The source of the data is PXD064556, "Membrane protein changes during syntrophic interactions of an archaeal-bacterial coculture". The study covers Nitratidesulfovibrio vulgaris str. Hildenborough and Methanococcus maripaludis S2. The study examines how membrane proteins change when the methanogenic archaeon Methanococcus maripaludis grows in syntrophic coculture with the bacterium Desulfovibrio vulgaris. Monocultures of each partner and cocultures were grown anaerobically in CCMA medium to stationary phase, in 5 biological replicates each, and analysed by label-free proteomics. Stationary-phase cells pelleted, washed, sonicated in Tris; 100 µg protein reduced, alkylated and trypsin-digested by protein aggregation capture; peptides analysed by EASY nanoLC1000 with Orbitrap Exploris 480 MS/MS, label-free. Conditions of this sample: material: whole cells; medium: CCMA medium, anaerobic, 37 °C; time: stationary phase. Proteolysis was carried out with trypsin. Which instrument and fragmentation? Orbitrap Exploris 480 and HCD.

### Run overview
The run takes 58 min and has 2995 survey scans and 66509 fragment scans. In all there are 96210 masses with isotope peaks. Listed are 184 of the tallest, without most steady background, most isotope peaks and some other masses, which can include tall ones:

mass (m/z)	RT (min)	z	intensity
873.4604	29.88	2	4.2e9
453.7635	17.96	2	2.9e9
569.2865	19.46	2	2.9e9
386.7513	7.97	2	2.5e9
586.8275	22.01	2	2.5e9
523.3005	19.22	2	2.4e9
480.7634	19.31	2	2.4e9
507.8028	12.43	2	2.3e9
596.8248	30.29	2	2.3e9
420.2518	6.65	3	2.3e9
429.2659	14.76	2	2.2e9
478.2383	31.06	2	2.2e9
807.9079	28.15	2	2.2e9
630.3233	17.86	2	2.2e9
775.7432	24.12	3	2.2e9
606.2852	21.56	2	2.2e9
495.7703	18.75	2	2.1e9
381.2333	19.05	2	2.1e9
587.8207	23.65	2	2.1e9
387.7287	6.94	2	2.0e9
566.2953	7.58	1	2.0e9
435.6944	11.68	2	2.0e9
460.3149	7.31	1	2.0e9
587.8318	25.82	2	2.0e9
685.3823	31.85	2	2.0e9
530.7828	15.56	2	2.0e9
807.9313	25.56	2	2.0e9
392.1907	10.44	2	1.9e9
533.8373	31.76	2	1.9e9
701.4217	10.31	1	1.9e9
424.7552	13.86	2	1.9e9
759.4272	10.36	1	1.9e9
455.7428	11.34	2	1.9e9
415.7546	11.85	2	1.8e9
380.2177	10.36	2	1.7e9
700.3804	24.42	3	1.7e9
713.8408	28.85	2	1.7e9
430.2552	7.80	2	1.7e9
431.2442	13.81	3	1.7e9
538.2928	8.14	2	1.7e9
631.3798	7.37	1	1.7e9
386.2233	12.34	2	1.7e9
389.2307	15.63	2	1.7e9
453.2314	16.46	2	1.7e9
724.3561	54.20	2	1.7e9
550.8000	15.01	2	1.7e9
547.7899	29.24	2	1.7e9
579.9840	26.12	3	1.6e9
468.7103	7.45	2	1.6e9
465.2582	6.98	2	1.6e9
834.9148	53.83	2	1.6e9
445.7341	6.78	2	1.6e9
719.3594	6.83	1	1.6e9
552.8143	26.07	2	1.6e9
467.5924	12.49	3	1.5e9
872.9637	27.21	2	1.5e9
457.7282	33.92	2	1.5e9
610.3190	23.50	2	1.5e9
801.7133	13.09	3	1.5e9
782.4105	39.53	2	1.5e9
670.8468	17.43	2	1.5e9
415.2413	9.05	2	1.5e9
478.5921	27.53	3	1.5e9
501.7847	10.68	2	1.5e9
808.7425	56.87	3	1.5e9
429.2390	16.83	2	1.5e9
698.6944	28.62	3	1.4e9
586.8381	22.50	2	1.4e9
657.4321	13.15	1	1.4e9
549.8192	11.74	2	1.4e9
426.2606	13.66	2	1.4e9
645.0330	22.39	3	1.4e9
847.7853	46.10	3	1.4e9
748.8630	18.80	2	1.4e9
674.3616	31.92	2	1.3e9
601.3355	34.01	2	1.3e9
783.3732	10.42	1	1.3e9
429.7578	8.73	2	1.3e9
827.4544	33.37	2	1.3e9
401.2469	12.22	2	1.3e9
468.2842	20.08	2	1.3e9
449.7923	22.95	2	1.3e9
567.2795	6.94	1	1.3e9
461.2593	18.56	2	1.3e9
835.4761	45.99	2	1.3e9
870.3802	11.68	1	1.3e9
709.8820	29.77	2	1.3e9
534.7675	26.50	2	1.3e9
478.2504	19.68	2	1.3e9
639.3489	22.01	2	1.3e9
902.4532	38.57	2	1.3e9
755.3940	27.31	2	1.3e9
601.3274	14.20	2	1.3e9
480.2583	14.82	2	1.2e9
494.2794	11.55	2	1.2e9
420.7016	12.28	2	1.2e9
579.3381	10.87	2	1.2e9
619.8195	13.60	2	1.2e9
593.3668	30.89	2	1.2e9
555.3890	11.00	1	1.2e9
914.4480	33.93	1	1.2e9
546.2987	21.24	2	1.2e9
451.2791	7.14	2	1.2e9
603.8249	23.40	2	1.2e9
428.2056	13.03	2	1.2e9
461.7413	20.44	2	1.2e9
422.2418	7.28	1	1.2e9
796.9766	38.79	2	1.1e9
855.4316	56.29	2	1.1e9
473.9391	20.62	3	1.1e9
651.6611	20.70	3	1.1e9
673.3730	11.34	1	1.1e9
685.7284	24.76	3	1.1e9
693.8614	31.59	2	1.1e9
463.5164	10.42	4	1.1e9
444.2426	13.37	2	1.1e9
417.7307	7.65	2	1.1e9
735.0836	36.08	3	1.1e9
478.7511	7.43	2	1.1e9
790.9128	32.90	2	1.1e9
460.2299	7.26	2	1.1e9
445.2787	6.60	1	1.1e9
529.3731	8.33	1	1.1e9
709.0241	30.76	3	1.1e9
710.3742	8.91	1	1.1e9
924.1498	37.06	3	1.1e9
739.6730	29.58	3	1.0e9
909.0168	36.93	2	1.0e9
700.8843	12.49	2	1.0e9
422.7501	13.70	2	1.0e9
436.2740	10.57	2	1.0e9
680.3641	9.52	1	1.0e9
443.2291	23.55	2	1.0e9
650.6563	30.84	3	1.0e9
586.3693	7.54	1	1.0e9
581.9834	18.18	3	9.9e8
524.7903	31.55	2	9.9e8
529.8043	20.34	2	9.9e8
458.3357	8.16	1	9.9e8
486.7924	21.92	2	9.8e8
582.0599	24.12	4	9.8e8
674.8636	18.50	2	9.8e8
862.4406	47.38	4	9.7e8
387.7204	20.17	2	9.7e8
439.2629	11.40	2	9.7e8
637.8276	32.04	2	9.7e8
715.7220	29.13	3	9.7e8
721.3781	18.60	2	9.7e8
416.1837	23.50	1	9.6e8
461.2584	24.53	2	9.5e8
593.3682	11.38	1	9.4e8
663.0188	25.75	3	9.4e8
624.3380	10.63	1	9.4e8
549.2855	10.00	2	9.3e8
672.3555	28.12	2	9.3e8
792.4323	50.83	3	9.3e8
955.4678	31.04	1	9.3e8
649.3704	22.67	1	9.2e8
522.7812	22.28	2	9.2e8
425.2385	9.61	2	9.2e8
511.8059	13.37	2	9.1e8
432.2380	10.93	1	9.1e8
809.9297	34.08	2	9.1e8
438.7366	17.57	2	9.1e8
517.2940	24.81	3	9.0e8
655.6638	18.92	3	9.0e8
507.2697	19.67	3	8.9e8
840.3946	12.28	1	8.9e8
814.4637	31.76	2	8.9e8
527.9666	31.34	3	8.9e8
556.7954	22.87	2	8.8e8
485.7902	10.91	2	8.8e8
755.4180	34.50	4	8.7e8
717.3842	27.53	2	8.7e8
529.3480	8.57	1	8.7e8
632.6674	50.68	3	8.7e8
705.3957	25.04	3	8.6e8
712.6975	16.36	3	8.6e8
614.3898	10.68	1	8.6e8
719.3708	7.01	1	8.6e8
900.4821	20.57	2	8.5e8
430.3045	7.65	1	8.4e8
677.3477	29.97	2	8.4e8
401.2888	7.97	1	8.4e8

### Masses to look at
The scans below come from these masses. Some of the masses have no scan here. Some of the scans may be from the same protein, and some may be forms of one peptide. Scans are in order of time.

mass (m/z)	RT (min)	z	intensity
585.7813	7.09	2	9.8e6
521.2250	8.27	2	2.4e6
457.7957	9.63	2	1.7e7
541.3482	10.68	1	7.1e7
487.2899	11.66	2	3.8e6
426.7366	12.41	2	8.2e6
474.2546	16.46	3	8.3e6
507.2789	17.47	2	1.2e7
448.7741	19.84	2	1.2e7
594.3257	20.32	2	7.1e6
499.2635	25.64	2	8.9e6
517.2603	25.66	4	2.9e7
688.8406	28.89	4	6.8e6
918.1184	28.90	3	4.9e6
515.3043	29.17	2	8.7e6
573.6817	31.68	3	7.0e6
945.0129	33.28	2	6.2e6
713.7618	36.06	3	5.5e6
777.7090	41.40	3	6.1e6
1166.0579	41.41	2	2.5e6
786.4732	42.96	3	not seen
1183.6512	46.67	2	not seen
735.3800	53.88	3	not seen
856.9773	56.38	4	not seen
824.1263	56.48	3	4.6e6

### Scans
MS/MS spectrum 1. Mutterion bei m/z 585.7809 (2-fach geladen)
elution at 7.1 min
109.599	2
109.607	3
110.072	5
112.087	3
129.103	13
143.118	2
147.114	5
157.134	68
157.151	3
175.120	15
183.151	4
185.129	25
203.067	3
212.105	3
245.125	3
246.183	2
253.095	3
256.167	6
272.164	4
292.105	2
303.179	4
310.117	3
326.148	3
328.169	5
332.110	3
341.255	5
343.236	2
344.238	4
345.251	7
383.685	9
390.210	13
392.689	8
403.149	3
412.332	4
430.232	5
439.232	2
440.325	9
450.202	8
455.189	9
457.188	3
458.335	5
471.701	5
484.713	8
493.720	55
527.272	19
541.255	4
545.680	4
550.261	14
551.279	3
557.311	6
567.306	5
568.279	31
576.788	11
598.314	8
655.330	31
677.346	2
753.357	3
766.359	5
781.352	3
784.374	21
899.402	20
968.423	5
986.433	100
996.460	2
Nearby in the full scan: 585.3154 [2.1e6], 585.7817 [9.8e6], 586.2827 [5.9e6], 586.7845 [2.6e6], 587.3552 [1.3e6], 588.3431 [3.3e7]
Fragment assignments: 175.120 y1 | 303.179 y2 | 390.210 y3 | 527.272 y4 | 598.314 y5 | 655.330 y6 | 328.169 y6(2+) | 784.374 y7 | 392.689 y7(2+) | 899.402 y8 | 450.202 y8(2+) | 986.433 y9 | 493.720 y9(2+) | 550.261 y10(2+) | 185.129 b2 | 272.164 b3 | 781.352 b8 | 766.359 y7-H2O | 383.685 y7-H2O(2+) | 968.423 y9-H2O | 484.713 y9-H2O(2+) | 541.255 y10-H2O(2+) | 157.134 a2 | 753.357 a8 | 203.067 int SD | 332.110 int SDE | 110.072 immonium H | 112.087 immonium R-NH3
Proposed sequence: AISDEGAHSQR - 0.99

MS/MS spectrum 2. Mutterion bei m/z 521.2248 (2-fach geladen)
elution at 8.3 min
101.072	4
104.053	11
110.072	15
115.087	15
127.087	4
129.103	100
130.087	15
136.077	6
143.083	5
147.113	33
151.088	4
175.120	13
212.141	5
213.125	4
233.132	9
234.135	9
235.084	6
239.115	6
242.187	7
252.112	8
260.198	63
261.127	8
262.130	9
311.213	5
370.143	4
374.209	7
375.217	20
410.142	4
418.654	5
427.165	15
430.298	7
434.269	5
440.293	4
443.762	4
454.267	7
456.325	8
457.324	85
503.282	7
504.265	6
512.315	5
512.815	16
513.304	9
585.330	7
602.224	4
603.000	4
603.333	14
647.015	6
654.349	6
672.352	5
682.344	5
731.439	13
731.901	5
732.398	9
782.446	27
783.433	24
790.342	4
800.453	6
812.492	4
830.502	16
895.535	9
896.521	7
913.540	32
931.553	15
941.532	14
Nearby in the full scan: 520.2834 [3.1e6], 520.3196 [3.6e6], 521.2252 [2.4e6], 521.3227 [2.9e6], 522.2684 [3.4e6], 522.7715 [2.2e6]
Fragment assignments: none made
Proposed sequence: unknown

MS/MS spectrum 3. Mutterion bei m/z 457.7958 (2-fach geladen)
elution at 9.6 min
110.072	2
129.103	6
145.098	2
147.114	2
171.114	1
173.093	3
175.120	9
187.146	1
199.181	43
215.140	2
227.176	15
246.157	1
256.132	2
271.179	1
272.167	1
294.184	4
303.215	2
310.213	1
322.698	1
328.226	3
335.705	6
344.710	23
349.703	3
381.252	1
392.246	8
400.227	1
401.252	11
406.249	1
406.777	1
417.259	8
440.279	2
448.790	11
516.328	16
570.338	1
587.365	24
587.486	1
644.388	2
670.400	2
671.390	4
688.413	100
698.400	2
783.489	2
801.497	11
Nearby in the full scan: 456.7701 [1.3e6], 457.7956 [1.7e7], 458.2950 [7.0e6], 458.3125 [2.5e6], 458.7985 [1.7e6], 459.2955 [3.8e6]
Fragment assignments: 175.120 y1 | 303.215 y2 | 417.259 y3 | 516.328 y4 | 587.365 y5 | 294.184 y5(2+) | 688.413 y6 | 344.710 y6(2+) | 801.497 y7 | 401.252 y7(2+) | 227.176 b2 | 328.226 b3 | 570.338 y5-NH3 | 670.400 y6-H2O | 671.390 y6-NH3 | 335.705 y6-H2O(2+) | 783.489 y7-H2O | 392.246 y7-H2O(2+) | 310.213 b3-H2O | 381.252 b4-H2O | 199.181 a2 | 448.790 precursor-H2O(2+) | 145.098 int TA-CO | 171.114 int AV | 173.093 int TA | 187.146 int LT-CO | 215.140 int LT
Proposed sequence: LLTAVNKR - 0.99

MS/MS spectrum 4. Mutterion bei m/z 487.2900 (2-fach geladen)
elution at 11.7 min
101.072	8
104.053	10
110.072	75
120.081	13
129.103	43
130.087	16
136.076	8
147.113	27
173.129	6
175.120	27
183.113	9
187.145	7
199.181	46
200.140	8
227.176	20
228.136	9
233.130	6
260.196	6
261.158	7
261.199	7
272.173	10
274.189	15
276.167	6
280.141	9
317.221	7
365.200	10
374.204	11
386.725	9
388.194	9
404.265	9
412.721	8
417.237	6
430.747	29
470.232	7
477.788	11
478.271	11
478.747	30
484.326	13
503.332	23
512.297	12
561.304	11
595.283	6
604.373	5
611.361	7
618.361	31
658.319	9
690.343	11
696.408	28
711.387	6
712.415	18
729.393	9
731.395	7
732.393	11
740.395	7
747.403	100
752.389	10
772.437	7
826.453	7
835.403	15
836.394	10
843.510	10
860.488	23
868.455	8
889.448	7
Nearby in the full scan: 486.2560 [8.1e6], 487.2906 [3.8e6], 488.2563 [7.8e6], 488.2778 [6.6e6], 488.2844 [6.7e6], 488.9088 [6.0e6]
Fragment assignments: 175.120 y1 | 276.167 y2 | 404.265 y3 | 503.332 y4 | 618.361 y5 | 747.403 y6 | 374.204 y6(2+) | 860.488 y7 | 430.747 y7(2+) | 227.176 b2 | 729.393 y6-H2O | 365.200 y6-H2O(2+) | 199.181 a2
Proposed sequence: LLEDVKTR - 0.99

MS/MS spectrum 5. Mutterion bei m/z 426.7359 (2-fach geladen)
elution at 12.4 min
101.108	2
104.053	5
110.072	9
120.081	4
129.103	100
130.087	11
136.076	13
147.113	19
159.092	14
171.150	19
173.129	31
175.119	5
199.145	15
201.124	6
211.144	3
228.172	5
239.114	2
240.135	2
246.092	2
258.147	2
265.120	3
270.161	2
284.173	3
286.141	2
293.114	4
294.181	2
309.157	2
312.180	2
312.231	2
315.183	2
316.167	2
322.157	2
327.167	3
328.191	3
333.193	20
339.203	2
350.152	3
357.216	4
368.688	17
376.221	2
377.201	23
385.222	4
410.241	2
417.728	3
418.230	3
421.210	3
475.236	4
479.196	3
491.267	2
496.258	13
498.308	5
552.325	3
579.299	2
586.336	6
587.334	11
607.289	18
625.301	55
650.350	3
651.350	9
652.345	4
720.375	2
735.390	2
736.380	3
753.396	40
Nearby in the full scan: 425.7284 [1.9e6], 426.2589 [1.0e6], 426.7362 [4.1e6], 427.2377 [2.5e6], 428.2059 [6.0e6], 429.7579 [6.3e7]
Fragment assignments: none made
Proposed sequence: none found

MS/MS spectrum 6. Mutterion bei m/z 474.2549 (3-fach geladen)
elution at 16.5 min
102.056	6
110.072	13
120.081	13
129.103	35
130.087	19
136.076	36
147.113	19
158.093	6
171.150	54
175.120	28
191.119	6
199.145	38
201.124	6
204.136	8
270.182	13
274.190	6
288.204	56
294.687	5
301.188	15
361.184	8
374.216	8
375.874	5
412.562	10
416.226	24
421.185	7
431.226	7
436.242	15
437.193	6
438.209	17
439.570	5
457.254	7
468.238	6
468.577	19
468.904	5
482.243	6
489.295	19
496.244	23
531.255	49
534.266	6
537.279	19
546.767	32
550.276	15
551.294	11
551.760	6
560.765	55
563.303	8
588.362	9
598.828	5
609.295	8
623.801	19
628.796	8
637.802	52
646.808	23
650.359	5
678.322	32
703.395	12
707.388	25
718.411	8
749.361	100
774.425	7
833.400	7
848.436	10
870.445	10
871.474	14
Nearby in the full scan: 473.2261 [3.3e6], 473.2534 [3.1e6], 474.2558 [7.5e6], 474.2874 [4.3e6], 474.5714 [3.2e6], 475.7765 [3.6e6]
Fragment assignments: 175.120 y1 | 489.295 y3 | 588.362 y4 | 294.687 y4(2+) | 703.395 y5 | 774.425 y6 | 871.474 y7 | 436.242 y7(2+) | 412.562 y10(3+) | 437.193 b4 | 550.276 b5 | 833.400 b8 | 158.093 a2 | 468.577 precursor-NH3(3+) | 110.072 immonium H
Proposed sequence: NAHNLPADVWKR - 0.99

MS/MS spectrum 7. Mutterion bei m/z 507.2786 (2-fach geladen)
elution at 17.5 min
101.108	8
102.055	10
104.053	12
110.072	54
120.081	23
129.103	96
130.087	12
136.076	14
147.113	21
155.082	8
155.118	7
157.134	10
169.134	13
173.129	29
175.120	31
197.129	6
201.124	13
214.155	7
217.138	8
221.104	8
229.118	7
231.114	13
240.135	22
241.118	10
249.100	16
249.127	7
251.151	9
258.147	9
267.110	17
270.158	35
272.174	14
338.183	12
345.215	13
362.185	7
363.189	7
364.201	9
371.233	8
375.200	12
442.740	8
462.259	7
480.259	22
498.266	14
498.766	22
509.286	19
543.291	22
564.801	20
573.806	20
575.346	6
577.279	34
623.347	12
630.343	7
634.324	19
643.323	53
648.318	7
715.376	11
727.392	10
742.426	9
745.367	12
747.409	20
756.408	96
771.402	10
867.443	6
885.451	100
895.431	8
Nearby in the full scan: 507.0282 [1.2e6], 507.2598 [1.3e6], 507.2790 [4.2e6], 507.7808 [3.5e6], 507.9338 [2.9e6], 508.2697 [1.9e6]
Fragment assignments: 175.120 y1 | 480.259 y4 | 643.323 y5 | 756.408 y6 | 885.451 y7 | 258.147 b2 | 371.233 b3 | 867.443 y7-H2O | 240.135 b2-H2O | 241.118 b2-NH3 | 101.108 a1 | 498.766 precursor-NH3(2+) | 102.055 immonium E | 120.081 immonium F | 136.076 immonium Y
Proposed sequence: KELYSFAR - 0.99
Likely also present: SIHLSLHIHKNPAAMAER, charge 4, m/z 507.03; its peaks: 201.124 b2 | 338.183 b3 | 375.200 y3 | 577.279 y5 | 648.318 y6 | 745.367 y7

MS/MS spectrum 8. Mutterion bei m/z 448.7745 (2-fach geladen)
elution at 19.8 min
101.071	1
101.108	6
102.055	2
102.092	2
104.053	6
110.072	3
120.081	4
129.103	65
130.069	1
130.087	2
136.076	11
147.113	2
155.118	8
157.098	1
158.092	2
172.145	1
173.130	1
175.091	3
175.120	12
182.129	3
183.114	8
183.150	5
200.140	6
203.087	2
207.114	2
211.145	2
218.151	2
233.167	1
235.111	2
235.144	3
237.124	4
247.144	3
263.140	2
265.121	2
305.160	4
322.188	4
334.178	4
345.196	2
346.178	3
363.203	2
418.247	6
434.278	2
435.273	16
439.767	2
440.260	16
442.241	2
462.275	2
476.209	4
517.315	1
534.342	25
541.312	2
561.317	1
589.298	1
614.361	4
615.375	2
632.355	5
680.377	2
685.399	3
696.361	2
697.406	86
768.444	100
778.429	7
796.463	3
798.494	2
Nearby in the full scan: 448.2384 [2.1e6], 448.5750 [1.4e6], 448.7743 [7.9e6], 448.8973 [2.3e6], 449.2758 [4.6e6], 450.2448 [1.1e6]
Fragment assignments: 175.120 y1 | 322.188 y2 | 435.273 y3 | 534.342 y4 | 697.406 y5 | 768.444 y6 | 200.140 b2 | 363.203 b3 | 462.275 b4 | 158.092 y1-NH3 | 305.160 y2-NH3 | 418.247 y3-NH3 | 517.315 y4-NH3 | 680.377 y5-NH3 | 182.129 b2-H2O | 183.114 b2-NH3 | 345.196 b3-H2O | 346.178 b3-NH3 | 101.108 a1 | 172.145 a2 | 434.278 a4 | 439.767 precursor-H2O(2+) | 440.260 precursor-NH3(2+) | 235.144 int YV-CO | 263.140 int YV | 334.178 int AYV | 120.081 immonium F | 136.076 immonium Y
Proposed sequence: KAYVLFR - 0.99

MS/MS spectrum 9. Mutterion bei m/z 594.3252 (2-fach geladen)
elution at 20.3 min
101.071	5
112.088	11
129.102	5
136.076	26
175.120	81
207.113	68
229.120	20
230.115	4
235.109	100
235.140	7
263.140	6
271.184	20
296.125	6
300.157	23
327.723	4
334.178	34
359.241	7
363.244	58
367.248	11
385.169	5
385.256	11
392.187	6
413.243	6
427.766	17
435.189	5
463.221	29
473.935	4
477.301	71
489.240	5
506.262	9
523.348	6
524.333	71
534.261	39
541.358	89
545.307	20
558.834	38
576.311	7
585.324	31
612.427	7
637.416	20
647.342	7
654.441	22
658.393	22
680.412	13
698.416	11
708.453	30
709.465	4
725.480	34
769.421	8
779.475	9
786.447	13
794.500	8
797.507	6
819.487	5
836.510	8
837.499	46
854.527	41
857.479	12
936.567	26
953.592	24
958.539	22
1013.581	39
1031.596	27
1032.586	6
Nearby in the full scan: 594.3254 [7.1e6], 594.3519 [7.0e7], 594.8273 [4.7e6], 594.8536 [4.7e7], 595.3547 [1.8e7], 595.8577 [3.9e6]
Fragment assignments: 175.120 y1 | 359.241 y3 | 545.307 y5 | 658.393 y6 | 786.447 y7 | 857.479 y8 | 958.539 y9 | 230.115 b2 | 769.421 y7-NH3 | 385.169 b4-NH3 | 101.071 a1 | 585.324 precursor-H2O(2+) | 112.088 immonium R-NH3
Proposed sequence: QTTAQIADAIR - 0.99
Likely also present: AYVEAIPLRR, charge 2, m/z 594.35; its peaks: 235.109 b2 | 334.178 b3 | 463.221 b4 | 534.261 b5 | 541.358 y4 | 647.342 b6 | 654.441 y5 | 725.480 y6 | 854.527 y7 | 953.592 y8 | 1013.581 b9

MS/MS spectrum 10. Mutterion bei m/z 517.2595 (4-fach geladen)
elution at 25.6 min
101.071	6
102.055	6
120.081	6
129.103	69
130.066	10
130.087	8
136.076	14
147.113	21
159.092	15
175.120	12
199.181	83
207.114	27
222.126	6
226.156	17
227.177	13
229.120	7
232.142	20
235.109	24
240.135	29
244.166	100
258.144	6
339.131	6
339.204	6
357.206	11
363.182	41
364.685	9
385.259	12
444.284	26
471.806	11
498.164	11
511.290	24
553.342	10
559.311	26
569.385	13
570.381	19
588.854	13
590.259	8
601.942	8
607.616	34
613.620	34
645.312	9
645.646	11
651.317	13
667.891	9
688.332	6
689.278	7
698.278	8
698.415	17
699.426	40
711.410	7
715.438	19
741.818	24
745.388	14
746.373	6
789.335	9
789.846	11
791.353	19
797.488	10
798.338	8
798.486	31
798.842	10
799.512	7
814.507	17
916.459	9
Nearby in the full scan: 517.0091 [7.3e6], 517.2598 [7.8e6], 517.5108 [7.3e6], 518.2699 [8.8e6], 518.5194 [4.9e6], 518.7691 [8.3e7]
Fragment assignments: none made
Proposed sequence: unassigned

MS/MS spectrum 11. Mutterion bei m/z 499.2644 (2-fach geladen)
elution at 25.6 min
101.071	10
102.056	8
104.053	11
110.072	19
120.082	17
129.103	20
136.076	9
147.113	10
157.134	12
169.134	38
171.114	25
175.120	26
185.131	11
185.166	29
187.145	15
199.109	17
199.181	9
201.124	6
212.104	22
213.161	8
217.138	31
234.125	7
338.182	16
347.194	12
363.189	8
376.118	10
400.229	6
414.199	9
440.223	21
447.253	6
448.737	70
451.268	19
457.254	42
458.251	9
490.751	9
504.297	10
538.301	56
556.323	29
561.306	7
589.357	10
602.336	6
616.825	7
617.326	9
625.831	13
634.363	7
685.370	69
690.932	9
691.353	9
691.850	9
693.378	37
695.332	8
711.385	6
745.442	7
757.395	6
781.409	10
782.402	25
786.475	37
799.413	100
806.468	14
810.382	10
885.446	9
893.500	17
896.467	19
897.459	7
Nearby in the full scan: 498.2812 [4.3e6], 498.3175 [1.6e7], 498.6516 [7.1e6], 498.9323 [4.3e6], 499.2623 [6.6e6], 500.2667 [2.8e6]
Fragment assignments: 175.120 y1 | 338.182 y2 | 451.268 y3 | 538.301 y4 | 685.370 y5 | 799.413 y6 | 896.467 y7 | 448.737 y7(2+) | 199.109 b2 | 781.409 y6-H2O | 440.223 y7-NH3(2+) | 171.114 a2 | 490.751 precursor-NH3(2+) | 201.124 int SL | 212.104 int PN | 120.082 immonium F | 136.076 immonium Y
Proposed sequence: TPNFSLYR - 0.99

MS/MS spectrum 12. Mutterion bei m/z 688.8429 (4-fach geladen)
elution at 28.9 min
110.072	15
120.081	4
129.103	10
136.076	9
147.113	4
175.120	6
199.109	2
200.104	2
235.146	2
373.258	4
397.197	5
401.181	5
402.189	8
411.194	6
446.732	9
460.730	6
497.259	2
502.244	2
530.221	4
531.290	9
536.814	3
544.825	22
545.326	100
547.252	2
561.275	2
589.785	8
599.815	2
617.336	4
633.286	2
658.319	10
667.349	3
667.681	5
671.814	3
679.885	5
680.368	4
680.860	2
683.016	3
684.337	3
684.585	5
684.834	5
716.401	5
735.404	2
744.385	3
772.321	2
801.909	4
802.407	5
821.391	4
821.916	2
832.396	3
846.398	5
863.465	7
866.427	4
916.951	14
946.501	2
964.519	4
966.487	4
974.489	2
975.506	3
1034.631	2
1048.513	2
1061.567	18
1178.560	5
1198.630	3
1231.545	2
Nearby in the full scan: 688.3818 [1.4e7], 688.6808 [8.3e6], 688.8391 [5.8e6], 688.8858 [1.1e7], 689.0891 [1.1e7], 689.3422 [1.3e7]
Fragment assignments: 175.120 y1 | 373.258 y3 | 617.336 y5 | 716.401 y6 | 863.465 y7 | 964.519 y8 | 1061.567 y9 | 531.290 y9(2+) | 1198.630 y10 | 599.815 y10(2+) | 744.385 y13(2+) | 801.909 y14(2+) | 866.427 y15(2+) | 916.951 y16(2+) | 966.487 y17(2+) | 401.181 b3 | 530.221 b4 | 658.319 b5 | 821.391 b6 | 411.194 b6(2+) | 460.730 b7(2+) | 633.286 b10(2+) | 846.398 b14(2+) | 946.501 y8-H2O | 402.189 b6-H2O(2+) | 502.244 b8-H2O(2+) | 1231.545 b21-NH3(2+) | 684.337 precursor-H2O(4+) | 684.585 precursor-NH3(4+) | 199.109 int PT | 110.072 immonium H | 120.081 immonium F | 136.076 immonium Y | 684.834 precursor-NH3(4+)+i | 802.407 y14(2+)+i
Proposed sequence: REDEKYVTEDAFAHPTFVEDVVR - 0.99

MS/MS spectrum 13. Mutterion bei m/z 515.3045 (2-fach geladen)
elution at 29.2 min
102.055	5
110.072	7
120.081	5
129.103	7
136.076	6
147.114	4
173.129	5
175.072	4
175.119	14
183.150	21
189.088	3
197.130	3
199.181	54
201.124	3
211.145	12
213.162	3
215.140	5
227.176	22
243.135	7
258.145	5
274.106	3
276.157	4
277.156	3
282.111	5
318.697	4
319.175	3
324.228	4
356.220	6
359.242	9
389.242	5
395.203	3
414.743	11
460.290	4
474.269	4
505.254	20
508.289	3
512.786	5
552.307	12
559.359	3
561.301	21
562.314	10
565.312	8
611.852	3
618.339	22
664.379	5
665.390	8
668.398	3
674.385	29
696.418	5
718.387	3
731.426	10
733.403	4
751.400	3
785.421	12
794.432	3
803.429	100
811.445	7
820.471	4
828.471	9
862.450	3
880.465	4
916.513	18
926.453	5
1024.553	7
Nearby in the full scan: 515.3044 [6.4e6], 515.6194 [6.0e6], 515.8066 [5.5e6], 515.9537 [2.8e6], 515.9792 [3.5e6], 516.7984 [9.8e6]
Fragment assignments: 175.119 y1 | 359.242 y3 | 474.269 y4 | 561.301 y5 | 674.385 y6 | 803.429 y7 | 916.513 y8 | 227.176 b2 | 356.220 b3 | 785.421 y7-H2O | 199.181 a2 | 173.129 int LS-CO | 201.124 int LS | 215.140 int IE-CO | 243.135 int IE | 274.106 int SDA | 102.055 immonium E
Proposed sequence: IIELSDALR - 0.99
Likely also present: SGLHLGVSEIYLEK, charge 3, m/z 515.62; its peaks: 147.114 y1 | 258.145 b3 | 276.157 y2 | 389.242 y3 | 395.203 b4 | 508.289 b5 | 552.307 y4 | 565.312 b6 | 664.379 b7 | 665.390 y5 | 794.432 y6

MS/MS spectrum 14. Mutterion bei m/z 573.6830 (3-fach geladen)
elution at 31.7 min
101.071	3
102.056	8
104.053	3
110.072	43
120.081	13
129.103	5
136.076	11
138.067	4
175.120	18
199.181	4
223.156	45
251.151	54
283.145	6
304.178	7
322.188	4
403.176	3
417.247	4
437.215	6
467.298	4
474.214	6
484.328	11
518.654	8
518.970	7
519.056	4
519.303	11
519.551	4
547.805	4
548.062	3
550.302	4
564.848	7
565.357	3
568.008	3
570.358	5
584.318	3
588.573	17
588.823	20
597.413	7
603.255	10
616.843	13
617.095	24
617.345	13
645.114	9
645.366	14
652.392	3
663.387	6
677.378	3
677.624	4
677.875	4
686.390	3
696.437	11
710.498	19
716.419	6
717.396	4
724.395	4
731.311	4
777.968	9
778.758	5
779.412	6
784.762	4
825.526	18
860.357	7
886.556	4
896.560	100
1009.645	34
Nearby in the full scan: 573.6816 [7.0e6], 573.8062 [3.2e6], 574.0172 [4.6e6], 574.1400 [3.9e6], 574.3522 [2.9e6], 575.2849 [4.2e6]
Fragment assignments: 175.120 y1 | 886.556 y7 | 570.358 y9(2+) | 677.378 b5 | 417.247 b6(2+) | 652.392 b10(2+) | 716.419 b11(2+) | 696.437 y11-NH3(2+) | 777.968 y12-NH3(2+) | 283.145 a2 | 568.008 precursor-NH3(3+) | 101.071 immonium Q | 120.081 immonium F | 136.076 immonium Y
Proposed sequence: FYLRPRPFLIQLR - 0.90
Likely also present: HLADLLPLVR, charge 2, m/z 573.86; its peaks: 251.151 b2 | 322.188 b3 | 437.215 b4 | 484.328 y4 | 550.302 b5 | 597.413 y5 | 663.387 b6 | 710.498 y6 | 825.526 y7 | 896.560 y8 | 1009.645 y9

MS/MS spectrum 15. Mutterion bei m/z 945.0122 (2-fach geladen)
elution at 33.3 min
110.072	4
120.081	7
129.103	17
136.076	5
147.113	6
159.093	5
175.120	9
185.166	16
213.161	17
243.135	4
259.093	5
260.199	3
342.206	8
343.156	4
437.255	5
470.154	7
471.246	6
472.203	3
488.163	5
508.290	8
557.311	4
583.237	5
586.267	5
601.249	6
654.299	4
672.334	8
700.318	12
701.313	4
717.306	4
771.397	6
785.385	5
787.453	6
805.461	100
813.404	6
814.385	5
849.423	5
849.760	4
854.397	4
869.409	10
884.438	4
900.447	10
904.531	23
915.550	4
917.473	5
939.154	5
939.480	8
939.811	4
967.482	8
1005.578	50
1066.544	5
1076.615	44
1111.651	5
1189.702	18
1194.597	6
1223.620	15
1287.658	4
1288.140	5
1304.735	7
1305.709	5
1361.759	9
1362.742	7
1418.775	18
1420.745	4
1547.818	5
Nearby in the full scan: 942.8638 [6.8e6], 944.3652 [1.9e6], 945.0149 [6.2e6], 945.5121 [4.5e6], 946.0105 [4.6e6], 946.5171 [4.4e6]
Fragment assignments: 175.120 y1 | 437.255 y3 | 508.290 y4 | 805.461 y7 | 904.531 y8 | 1005.578 y9 | 1076.615 y10 | 1189.702 y11 | 1304.735 y12 | 1361.759 y13 | 1418.775 y14 | 1547.818 y15 | 213.161 b2 | 342.206 b3 | 471.246 b4 | 700.318 b7 | 813.404 b8 | 884.438 b9 | 787.453 y7-H2O | 967.482 b10-H2O | 1066.544 b11-H2O | 185.166 a2 | 243.135 int LE | 259.093 int EE | 136.076 immonium Y
Proposed sequence: VLEEGGDLATVPSIAYVR - 0.99
Likely also present: SVRVDDVEKFDEFSTYKGGLNWIK, charge 3, m/z 944.82; its peaks: 147.113 y1 | 260.199 y2 | 557.311 b5 | 672.334 b6 | 900.447 b8 | 915.550 y8

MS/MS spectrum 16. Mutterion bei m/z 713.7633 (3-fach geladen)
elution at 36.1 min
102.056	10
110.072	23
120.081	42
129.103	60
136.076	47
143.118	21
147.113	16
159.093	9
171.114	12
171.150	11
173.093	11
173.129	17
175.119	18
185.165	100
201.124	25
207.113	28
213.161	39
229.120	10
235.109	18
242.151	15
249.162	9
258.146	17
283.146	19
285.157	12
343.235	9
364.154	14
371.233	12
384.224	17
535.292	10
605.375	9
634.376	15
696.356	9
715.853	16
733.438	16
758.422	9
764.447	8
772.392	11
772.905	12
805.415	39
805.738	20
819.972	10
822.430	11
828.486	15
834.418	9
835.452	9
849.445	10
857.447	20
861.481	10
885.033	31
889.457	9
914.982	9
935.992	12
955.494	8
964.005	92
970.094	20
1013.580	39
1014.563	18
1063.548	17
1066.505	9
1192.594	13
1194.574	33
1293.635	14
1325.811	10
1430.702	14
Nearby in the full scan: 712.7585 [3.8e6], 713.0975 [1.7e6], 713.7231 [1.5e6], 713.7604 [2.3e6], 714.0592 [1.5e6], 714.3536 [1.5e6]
Fragment assignments: 147.113 y1 | 1325.811 y11 | 764.447 y13(2+) | 828.486 y14(2+) | 885.033 y15(2+) | 970.094 y17(2+) | 1013.580 y18(2+) | 201.124 b2 | 258.146 b3 | 371.233 b4 | 129.103 y1-H2O | 819.972 y14-NH3(2+) | 173.129 a2 | 343.235 a4 | 102.056 immonium E
Proposed sequence: ISGIIQTTPIKEVIEKIEK - 0.90
Likely also present: SFEVDEDGFLLR, charge 2, m/z 713.85; its peaks: 175.119 y1 | 235.109 b2 | 364.154 b3 | 605.375 y5 | 849.445 y7 | 1063.548 y9 | 1192.594 y10

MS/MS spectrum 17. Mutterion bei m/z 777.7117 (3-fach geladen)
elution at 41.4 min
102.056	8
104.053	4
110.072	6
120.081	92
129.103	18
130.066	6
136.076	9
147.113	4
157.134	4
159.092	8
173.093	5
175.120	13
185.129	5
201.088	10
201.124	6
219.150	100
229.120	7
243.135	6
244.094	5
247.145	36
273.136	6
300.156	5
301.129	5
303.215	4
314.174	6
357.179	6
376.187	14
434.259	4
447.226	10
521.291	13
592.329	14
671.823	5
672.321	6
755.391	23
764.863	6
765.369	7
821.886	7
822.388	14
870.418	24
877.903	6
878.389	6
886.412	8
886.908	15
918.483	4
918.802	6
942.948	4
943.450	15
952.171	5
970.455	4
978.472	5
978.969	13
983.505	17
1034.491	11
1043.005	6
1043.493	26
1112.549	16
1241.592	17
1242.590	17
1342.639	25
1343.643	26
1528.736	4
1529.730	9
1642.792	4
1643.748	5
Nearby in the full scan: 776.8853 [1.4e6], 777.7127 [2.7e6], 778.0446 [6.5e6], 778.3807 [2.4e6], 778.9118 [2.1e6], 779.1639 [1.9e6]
Fragment assignments: 175.120 y1 | 303.215 y2 | 434.259 y3 | 521.291 y4 | 592.329 y5 | 755.391 y6 | 870.418 y7 | 983.505 y8 | 1112.549 y9 | 1241.592 y10 | 1342.639 y11 | 671.823 y11(2+) | 764.863 y12(2+) | 821.886 y13(2+) | 886.412 y14(2+) | 942.948 y15(2+) | 978.472 y16(2+) | 247.145 b2 | 376.187 b3 | 447.226 b4 | 219.150 a2 | 157.134 int AL-CO | 173.093 int EA-CO | 185.129 int AL | 201.088 int EA | 201.124 int VE-CO | 229.120 int VE | 243.135 int LE | 244.094 int EN | 273.136 int NW-CO | 300.156 int VEA | 301.129 int NW | 314.174 int EAL | 357.179 int LEN | 102.056 immonium E | 104.053 immonium M | 120.081 immonium F | 136.076 immonium Y | 159.092 immonium W | 672.321 y11(2+)+i | 765.369 y12(2+)+i | 822.388 y13(2+)+i | 886.908 y14(2+)+i | 1242.590 y10+i | 1343.643 y11+i
Proposed sequence: FVEALENWTEELDYASMKR - 0.99

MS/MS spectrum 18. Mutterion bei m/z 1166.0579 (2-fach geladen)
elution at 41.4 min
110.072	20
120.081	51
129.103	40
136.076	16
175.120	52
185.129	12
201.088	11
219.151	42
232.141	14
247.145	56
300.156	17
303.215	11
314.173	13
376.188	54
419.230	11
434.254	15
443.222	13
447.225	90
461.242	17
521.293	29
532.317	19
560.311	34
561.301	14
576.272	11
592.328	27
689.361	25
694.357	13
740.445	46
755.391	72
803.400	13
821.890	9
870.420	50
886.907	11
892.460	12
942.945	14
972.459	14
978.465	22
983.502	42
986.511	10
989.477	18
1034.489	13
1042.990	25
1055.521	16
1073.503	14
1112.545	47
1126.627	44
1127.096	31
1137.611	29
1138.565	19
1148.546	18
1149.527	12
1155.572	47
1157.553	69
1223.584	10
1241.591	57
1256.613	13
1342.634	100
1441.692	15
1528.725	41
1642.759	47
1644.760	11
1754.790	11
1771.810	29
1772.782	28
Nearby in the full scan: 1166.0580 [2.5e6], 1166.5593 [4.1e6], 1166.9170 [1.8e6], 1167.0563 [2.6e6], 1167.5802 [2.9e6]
Same neutral mass as scan 17, in a different charge state and at about the same time. Recurring here: that scan's y7, y8, y9, y10, y11, y13(2+), y15(2+) and y16(2+).
Fragment assignments: 175.120 y1 | 303.215 y2 | 434.254 y3 | 521.293 y4 | 592.328 y5 | 755.391 y6 | 870.420 y7 | 983.502 y8 | 1112.545 y9 | 1241.591 y10 | 1342.634 y11 | 1528.725 y12 | 1642.759 y13 | 821.890 y13(2+) | 1771.810 y14 | 942.945 y15(2+) | 978.465 y16(2+) | 1042.990 y17(2+) | 247.145 b2 | 376.188 b3 | 447.225 b4 | 560.311 b5 | 689.361 b6 | 803.400 b7 | 989.477 b8 | 1223.584 y10-H2O | 1754.790 y14-NH3 | 972.459 b8-NH3 | 1073.503 b9-NH3 | 219.151 a2 | 419.230 a4 | 532.317 a5 | 1157.553 precursor-NH3(2+) | 185.129 int AL | 201.088 int EA | 300.156 int VEA | 314.173 int EAL | 120.081 immonium F | 136.076 immonium Y
Proposed sequence: FVEALENWTEELDYASMKR - 0.99

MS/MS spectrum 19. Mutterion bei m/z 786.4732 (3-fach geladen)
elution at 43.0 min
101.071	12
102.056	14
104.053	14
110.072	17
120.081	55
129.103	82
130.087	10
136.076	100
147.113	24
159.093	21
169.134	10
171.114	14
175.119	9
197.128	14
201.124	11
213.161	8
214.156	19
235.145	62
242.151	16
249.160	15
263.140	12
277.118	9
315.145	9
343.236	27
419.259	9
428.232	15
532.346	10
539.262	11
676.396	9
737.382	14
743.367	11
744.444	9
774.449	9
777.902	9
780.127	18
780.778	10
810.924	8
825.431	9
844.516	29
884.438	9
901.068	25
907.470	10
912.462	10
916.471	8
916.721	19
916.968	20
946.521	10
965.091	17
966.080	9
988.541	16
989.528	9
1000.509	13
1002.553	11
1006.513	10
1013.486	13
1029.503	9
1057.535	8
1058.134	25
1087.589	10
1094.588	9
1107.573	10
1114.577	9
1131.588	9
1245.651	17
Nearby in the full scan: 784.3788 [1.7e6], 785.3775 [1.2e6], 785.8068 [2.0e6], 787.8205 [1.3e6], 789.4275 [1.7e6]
Fragment assignments: 147.113 y1 | 343.236 y3 | 744.444 y14(2+) | 844.516 y16(2+) | 901.068 y17(2+) | 965.091 y18(2+) | 1058.134 y19(2+) | 242.151 b2 | 428.232 b3 | 129.103 y1-H2O | 130.087 y1-NH3 | 539.262 b4-NH3 | 101.071 a1 | 214.156 a2 | 780.127 precursor-H2O(3+) | 102.056 immonium E | 159.093 immonium W
Proposed sequence: QLWQLLSGEPVRLPPSVLPVK picked at isotope +1 - 0.85; anything else - 0.15

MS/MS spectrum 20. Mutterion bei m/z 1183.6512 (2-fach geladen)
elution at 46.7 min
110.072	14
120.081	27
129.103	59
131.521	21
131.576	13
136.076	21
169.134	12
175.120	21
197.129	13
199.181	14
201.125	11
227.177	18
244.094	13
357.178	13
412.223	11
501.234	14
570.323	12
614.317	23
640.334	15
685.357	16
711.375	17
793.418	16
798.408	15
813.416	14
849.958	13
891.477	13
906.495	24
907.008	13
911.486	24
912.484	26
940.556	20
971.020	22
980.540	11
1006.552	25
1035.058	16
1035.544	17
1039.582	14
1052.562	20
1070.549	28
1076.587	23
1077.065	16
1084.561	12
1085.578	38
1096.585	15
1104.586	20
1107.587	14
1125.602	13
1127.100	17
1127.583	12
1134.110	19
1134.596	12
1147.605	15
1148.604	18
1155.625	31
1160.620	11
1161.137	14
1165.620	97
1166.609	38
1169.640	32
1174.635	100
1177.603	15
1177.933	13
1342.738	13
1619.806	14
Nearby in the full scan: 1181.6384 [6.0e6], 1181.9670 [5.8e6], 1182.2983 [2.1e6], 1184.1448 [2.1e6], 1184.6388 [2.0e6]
Fragment assignments: none made
Proposed sequence: no reliable match

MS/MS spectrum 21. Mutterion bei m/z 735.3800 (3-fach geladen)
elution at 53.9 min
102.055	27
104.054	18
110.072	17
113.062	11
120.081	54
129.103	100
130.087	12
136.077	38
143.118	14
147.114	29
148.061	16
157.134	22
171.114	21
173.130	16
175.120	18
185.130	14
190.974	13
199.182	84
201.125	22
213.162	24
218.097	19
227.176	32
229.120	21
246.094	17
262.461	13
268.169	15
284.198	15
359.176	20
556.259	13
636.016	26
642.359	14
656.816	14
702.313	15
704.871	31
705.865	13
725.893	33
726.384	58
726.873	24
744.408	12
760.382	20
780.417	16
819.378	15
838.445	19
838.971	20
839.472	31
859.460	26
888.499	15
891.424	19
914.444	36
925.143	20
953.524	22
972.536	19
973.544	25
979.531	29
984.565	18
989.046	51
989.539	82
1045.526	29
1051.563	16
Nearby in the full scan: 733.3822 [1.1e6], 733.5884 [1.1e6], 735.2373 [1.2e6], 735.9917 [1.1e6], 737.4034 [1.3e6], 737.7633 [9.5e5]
Fragment assignments: none made
Proposed sequence: none found

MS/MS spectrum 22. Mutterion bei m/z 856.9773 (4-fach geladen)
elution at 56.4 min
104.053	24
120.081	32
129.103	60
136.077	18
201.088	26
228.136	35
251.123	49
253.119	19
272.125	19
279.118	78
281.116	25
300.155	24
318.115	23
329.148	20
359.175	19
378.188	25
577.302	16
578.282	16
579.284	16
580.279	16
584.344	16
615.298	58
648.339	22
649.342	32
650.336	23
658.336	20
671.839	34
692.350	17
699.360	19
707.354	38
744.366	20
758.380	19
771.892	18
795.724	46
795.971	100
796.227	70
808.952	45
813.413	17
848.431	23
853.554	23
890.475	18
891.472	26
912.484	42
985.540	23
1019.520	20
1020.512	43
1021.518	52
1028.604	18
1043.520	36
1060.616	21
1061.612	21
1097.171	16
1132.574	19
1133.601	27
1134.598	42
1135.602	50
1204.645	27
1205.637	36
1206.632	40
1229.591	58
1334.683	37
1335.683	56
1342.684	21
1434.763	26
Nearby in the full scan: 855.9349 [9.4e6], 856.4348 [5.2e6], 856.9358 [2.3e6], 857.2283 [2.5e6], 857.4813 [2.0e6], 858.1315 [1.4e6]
Fragment assignments: none made
Proposed sequence: unidentified

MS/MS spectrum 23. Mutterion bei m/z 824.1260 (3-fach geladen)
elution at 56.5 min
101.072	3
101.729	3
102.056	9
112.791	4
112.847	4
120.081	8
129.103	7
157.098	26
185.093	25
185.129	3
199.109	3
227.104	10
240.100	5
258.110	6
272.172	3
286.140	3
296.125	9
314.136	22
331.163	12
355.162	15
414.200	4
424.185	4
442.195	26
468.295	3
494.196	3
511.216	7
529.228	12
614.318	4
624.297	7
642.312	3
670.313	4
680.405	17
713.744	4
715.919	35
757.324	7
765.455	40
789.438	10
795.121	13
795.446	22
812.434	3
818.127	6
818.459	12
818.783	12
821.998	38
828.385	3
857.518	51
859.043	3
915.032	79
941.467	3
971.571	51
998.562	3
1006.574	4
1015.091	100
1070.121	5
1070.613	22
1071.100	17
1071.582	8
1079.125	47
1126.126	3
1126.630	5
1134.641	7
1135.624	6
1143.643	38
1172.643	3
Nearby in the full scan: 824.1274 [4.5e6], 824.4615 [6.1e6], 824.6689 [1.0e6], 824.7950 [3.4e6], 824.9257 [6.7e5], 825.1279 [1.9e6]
Fragment assignments: 272.172 y2 | 468.295 y4 | 680.405 y12(2+) | 715.919 y13(2+) | 765.455 y14(2+) | 821.998 y15(2+) | 857.518 y16(2+) | 915.032 y17(2+) | 971.571 y18(2+) | 1015.091 y19(2+) | 1079.125 y20(2+) | 1143.643 y21(2+) | 185.093 b2 | 314.136 b3 | 442.195 b4 | 529.228 b5 | 642.312 b6 | 828.385 b8 | 941.467 b9 | 1006.574 y19-NH3(2+) | 1070.121 y20-H2O(2+) | 1070.613 y20-NH3(2+) | 1134.641 y21-H2O(2+) | 296.125 b3-H2O | 424.185 b4-H2O | 511.216 b5-H2O | 624.297 b6-H2O | 157.098 a2 | 286.140 a3 | 414.200 a4 | 614.318 a6 | 818.127 precursor-H2O(3+) | 818.459 precursor-NH3(3+) | 185.129 int AL | 199.109 int PE-CO | 227.104 int PE | 240.100 int EQ-H2O | 258.110 int EQ | 355.162 int PEQ | 670.313 int PEQSLD | 101.072 immonium Q | 102.056 immonium E | 120.081 immonium F
Proposed sequence: SPEQSLDALVAGLFTVFARPVPR - 0.99

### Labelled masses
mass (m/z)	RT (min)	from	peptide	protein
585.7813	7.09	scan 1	AISDEGAHSQR	folE2
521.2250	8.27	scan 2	unlabelled	-
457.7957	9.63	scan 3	LLTAVNKR	Radical SAM/B12 binding domain protein (Q726T7)
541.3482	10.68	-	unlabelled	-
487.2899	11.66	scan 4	LLEDVKTR	folE2
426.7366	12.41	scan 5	unlabelled	-
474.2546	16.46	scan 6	NAHNLPADVWKR	DNA-directed DNA polymerase (Q72CT9)
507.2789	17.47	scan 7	KELYSFAR	Radical SAM/B12 binding domain protein (Q726T7)
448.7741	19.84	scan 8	KAYVLFR	folE2
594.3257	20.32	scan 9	QTTAQIADAIR	Radical SAM/B12 binding domain protein (Q726T7)
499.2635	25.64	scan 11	TPNFSLYR	Radical SAM/B12 binding domain protein (Q726T7)
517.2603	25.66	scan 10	unlabelled	-
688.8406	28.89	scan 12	REDEKYVTEDAFAHPTFVEDVVR	folE2
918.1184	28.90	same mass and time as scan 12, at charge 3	REDEKYVTEDAFAHPTFVEDVVR	folE2
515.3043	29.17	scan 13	IIELSDALR	Radical SAM/B12 binding domain protein (Q726T7)
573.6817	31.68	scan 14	FYLRPRPFLIQLR	Radical SAM/B12 binding domain protein (Q726T7)
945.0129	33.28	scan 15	VLEEGGDLATVPSIAYVR	Radical SAM/B12 binding domain protein (Q726T7)
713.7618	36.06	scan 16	ISGIIQTTPIKEVIEKIEK	Conserved hypothetical archaeal protein (Q6LWR3)
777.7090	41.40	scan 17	FVEALENWTEELDYASMKR	folE2
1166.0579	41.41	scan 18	FVEALENWTEELDYASMKR	folE2
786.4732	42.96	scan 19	QLWQLLSGEPVRLPPSVLPVK picked at isotope +1	DNA-directed DNA polymerase (Q72CT9)
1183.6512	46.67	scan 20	unlabelled	-
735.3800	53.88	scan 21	unlabelled	-
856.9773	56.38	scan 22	unlabelled	-
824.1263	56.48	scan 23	SPEQSLDALVAGLFTVFARPVPR	DNA-directed DNA polymerase (Q72CT9)

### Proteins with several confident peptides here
- Scans 1, 4, 8, 12, 17 and 18: 5 peptides of GTP cyclohydrolase FolE2 (folE2, Q727G3, Nitratidesulfovibrio vulgaris). These scans cover residues 61-87, 92-98, 150-160 and 196-218 of its 264 residues.
- Scans 3, 7, 9, 11, 13, 14 and 15: 7 peptides of Radical SAM/B12 binding domain protein (DVU_3019, Q726T7, Nitratidesulfovibrio vulgaris). These scans cover residues 138-155, 184-199, 268-276, 320-338 and 454-466 of its 485 residues.
- Scans 6, 19 and 23: 3 peptides of DNA-directed DNA polymerase (DVU_1194, Q72CT9, Nitratidesulfovibrio vulgaris). These scans cover residues 109-120, 289-309 and 341-363 of its 368 residues.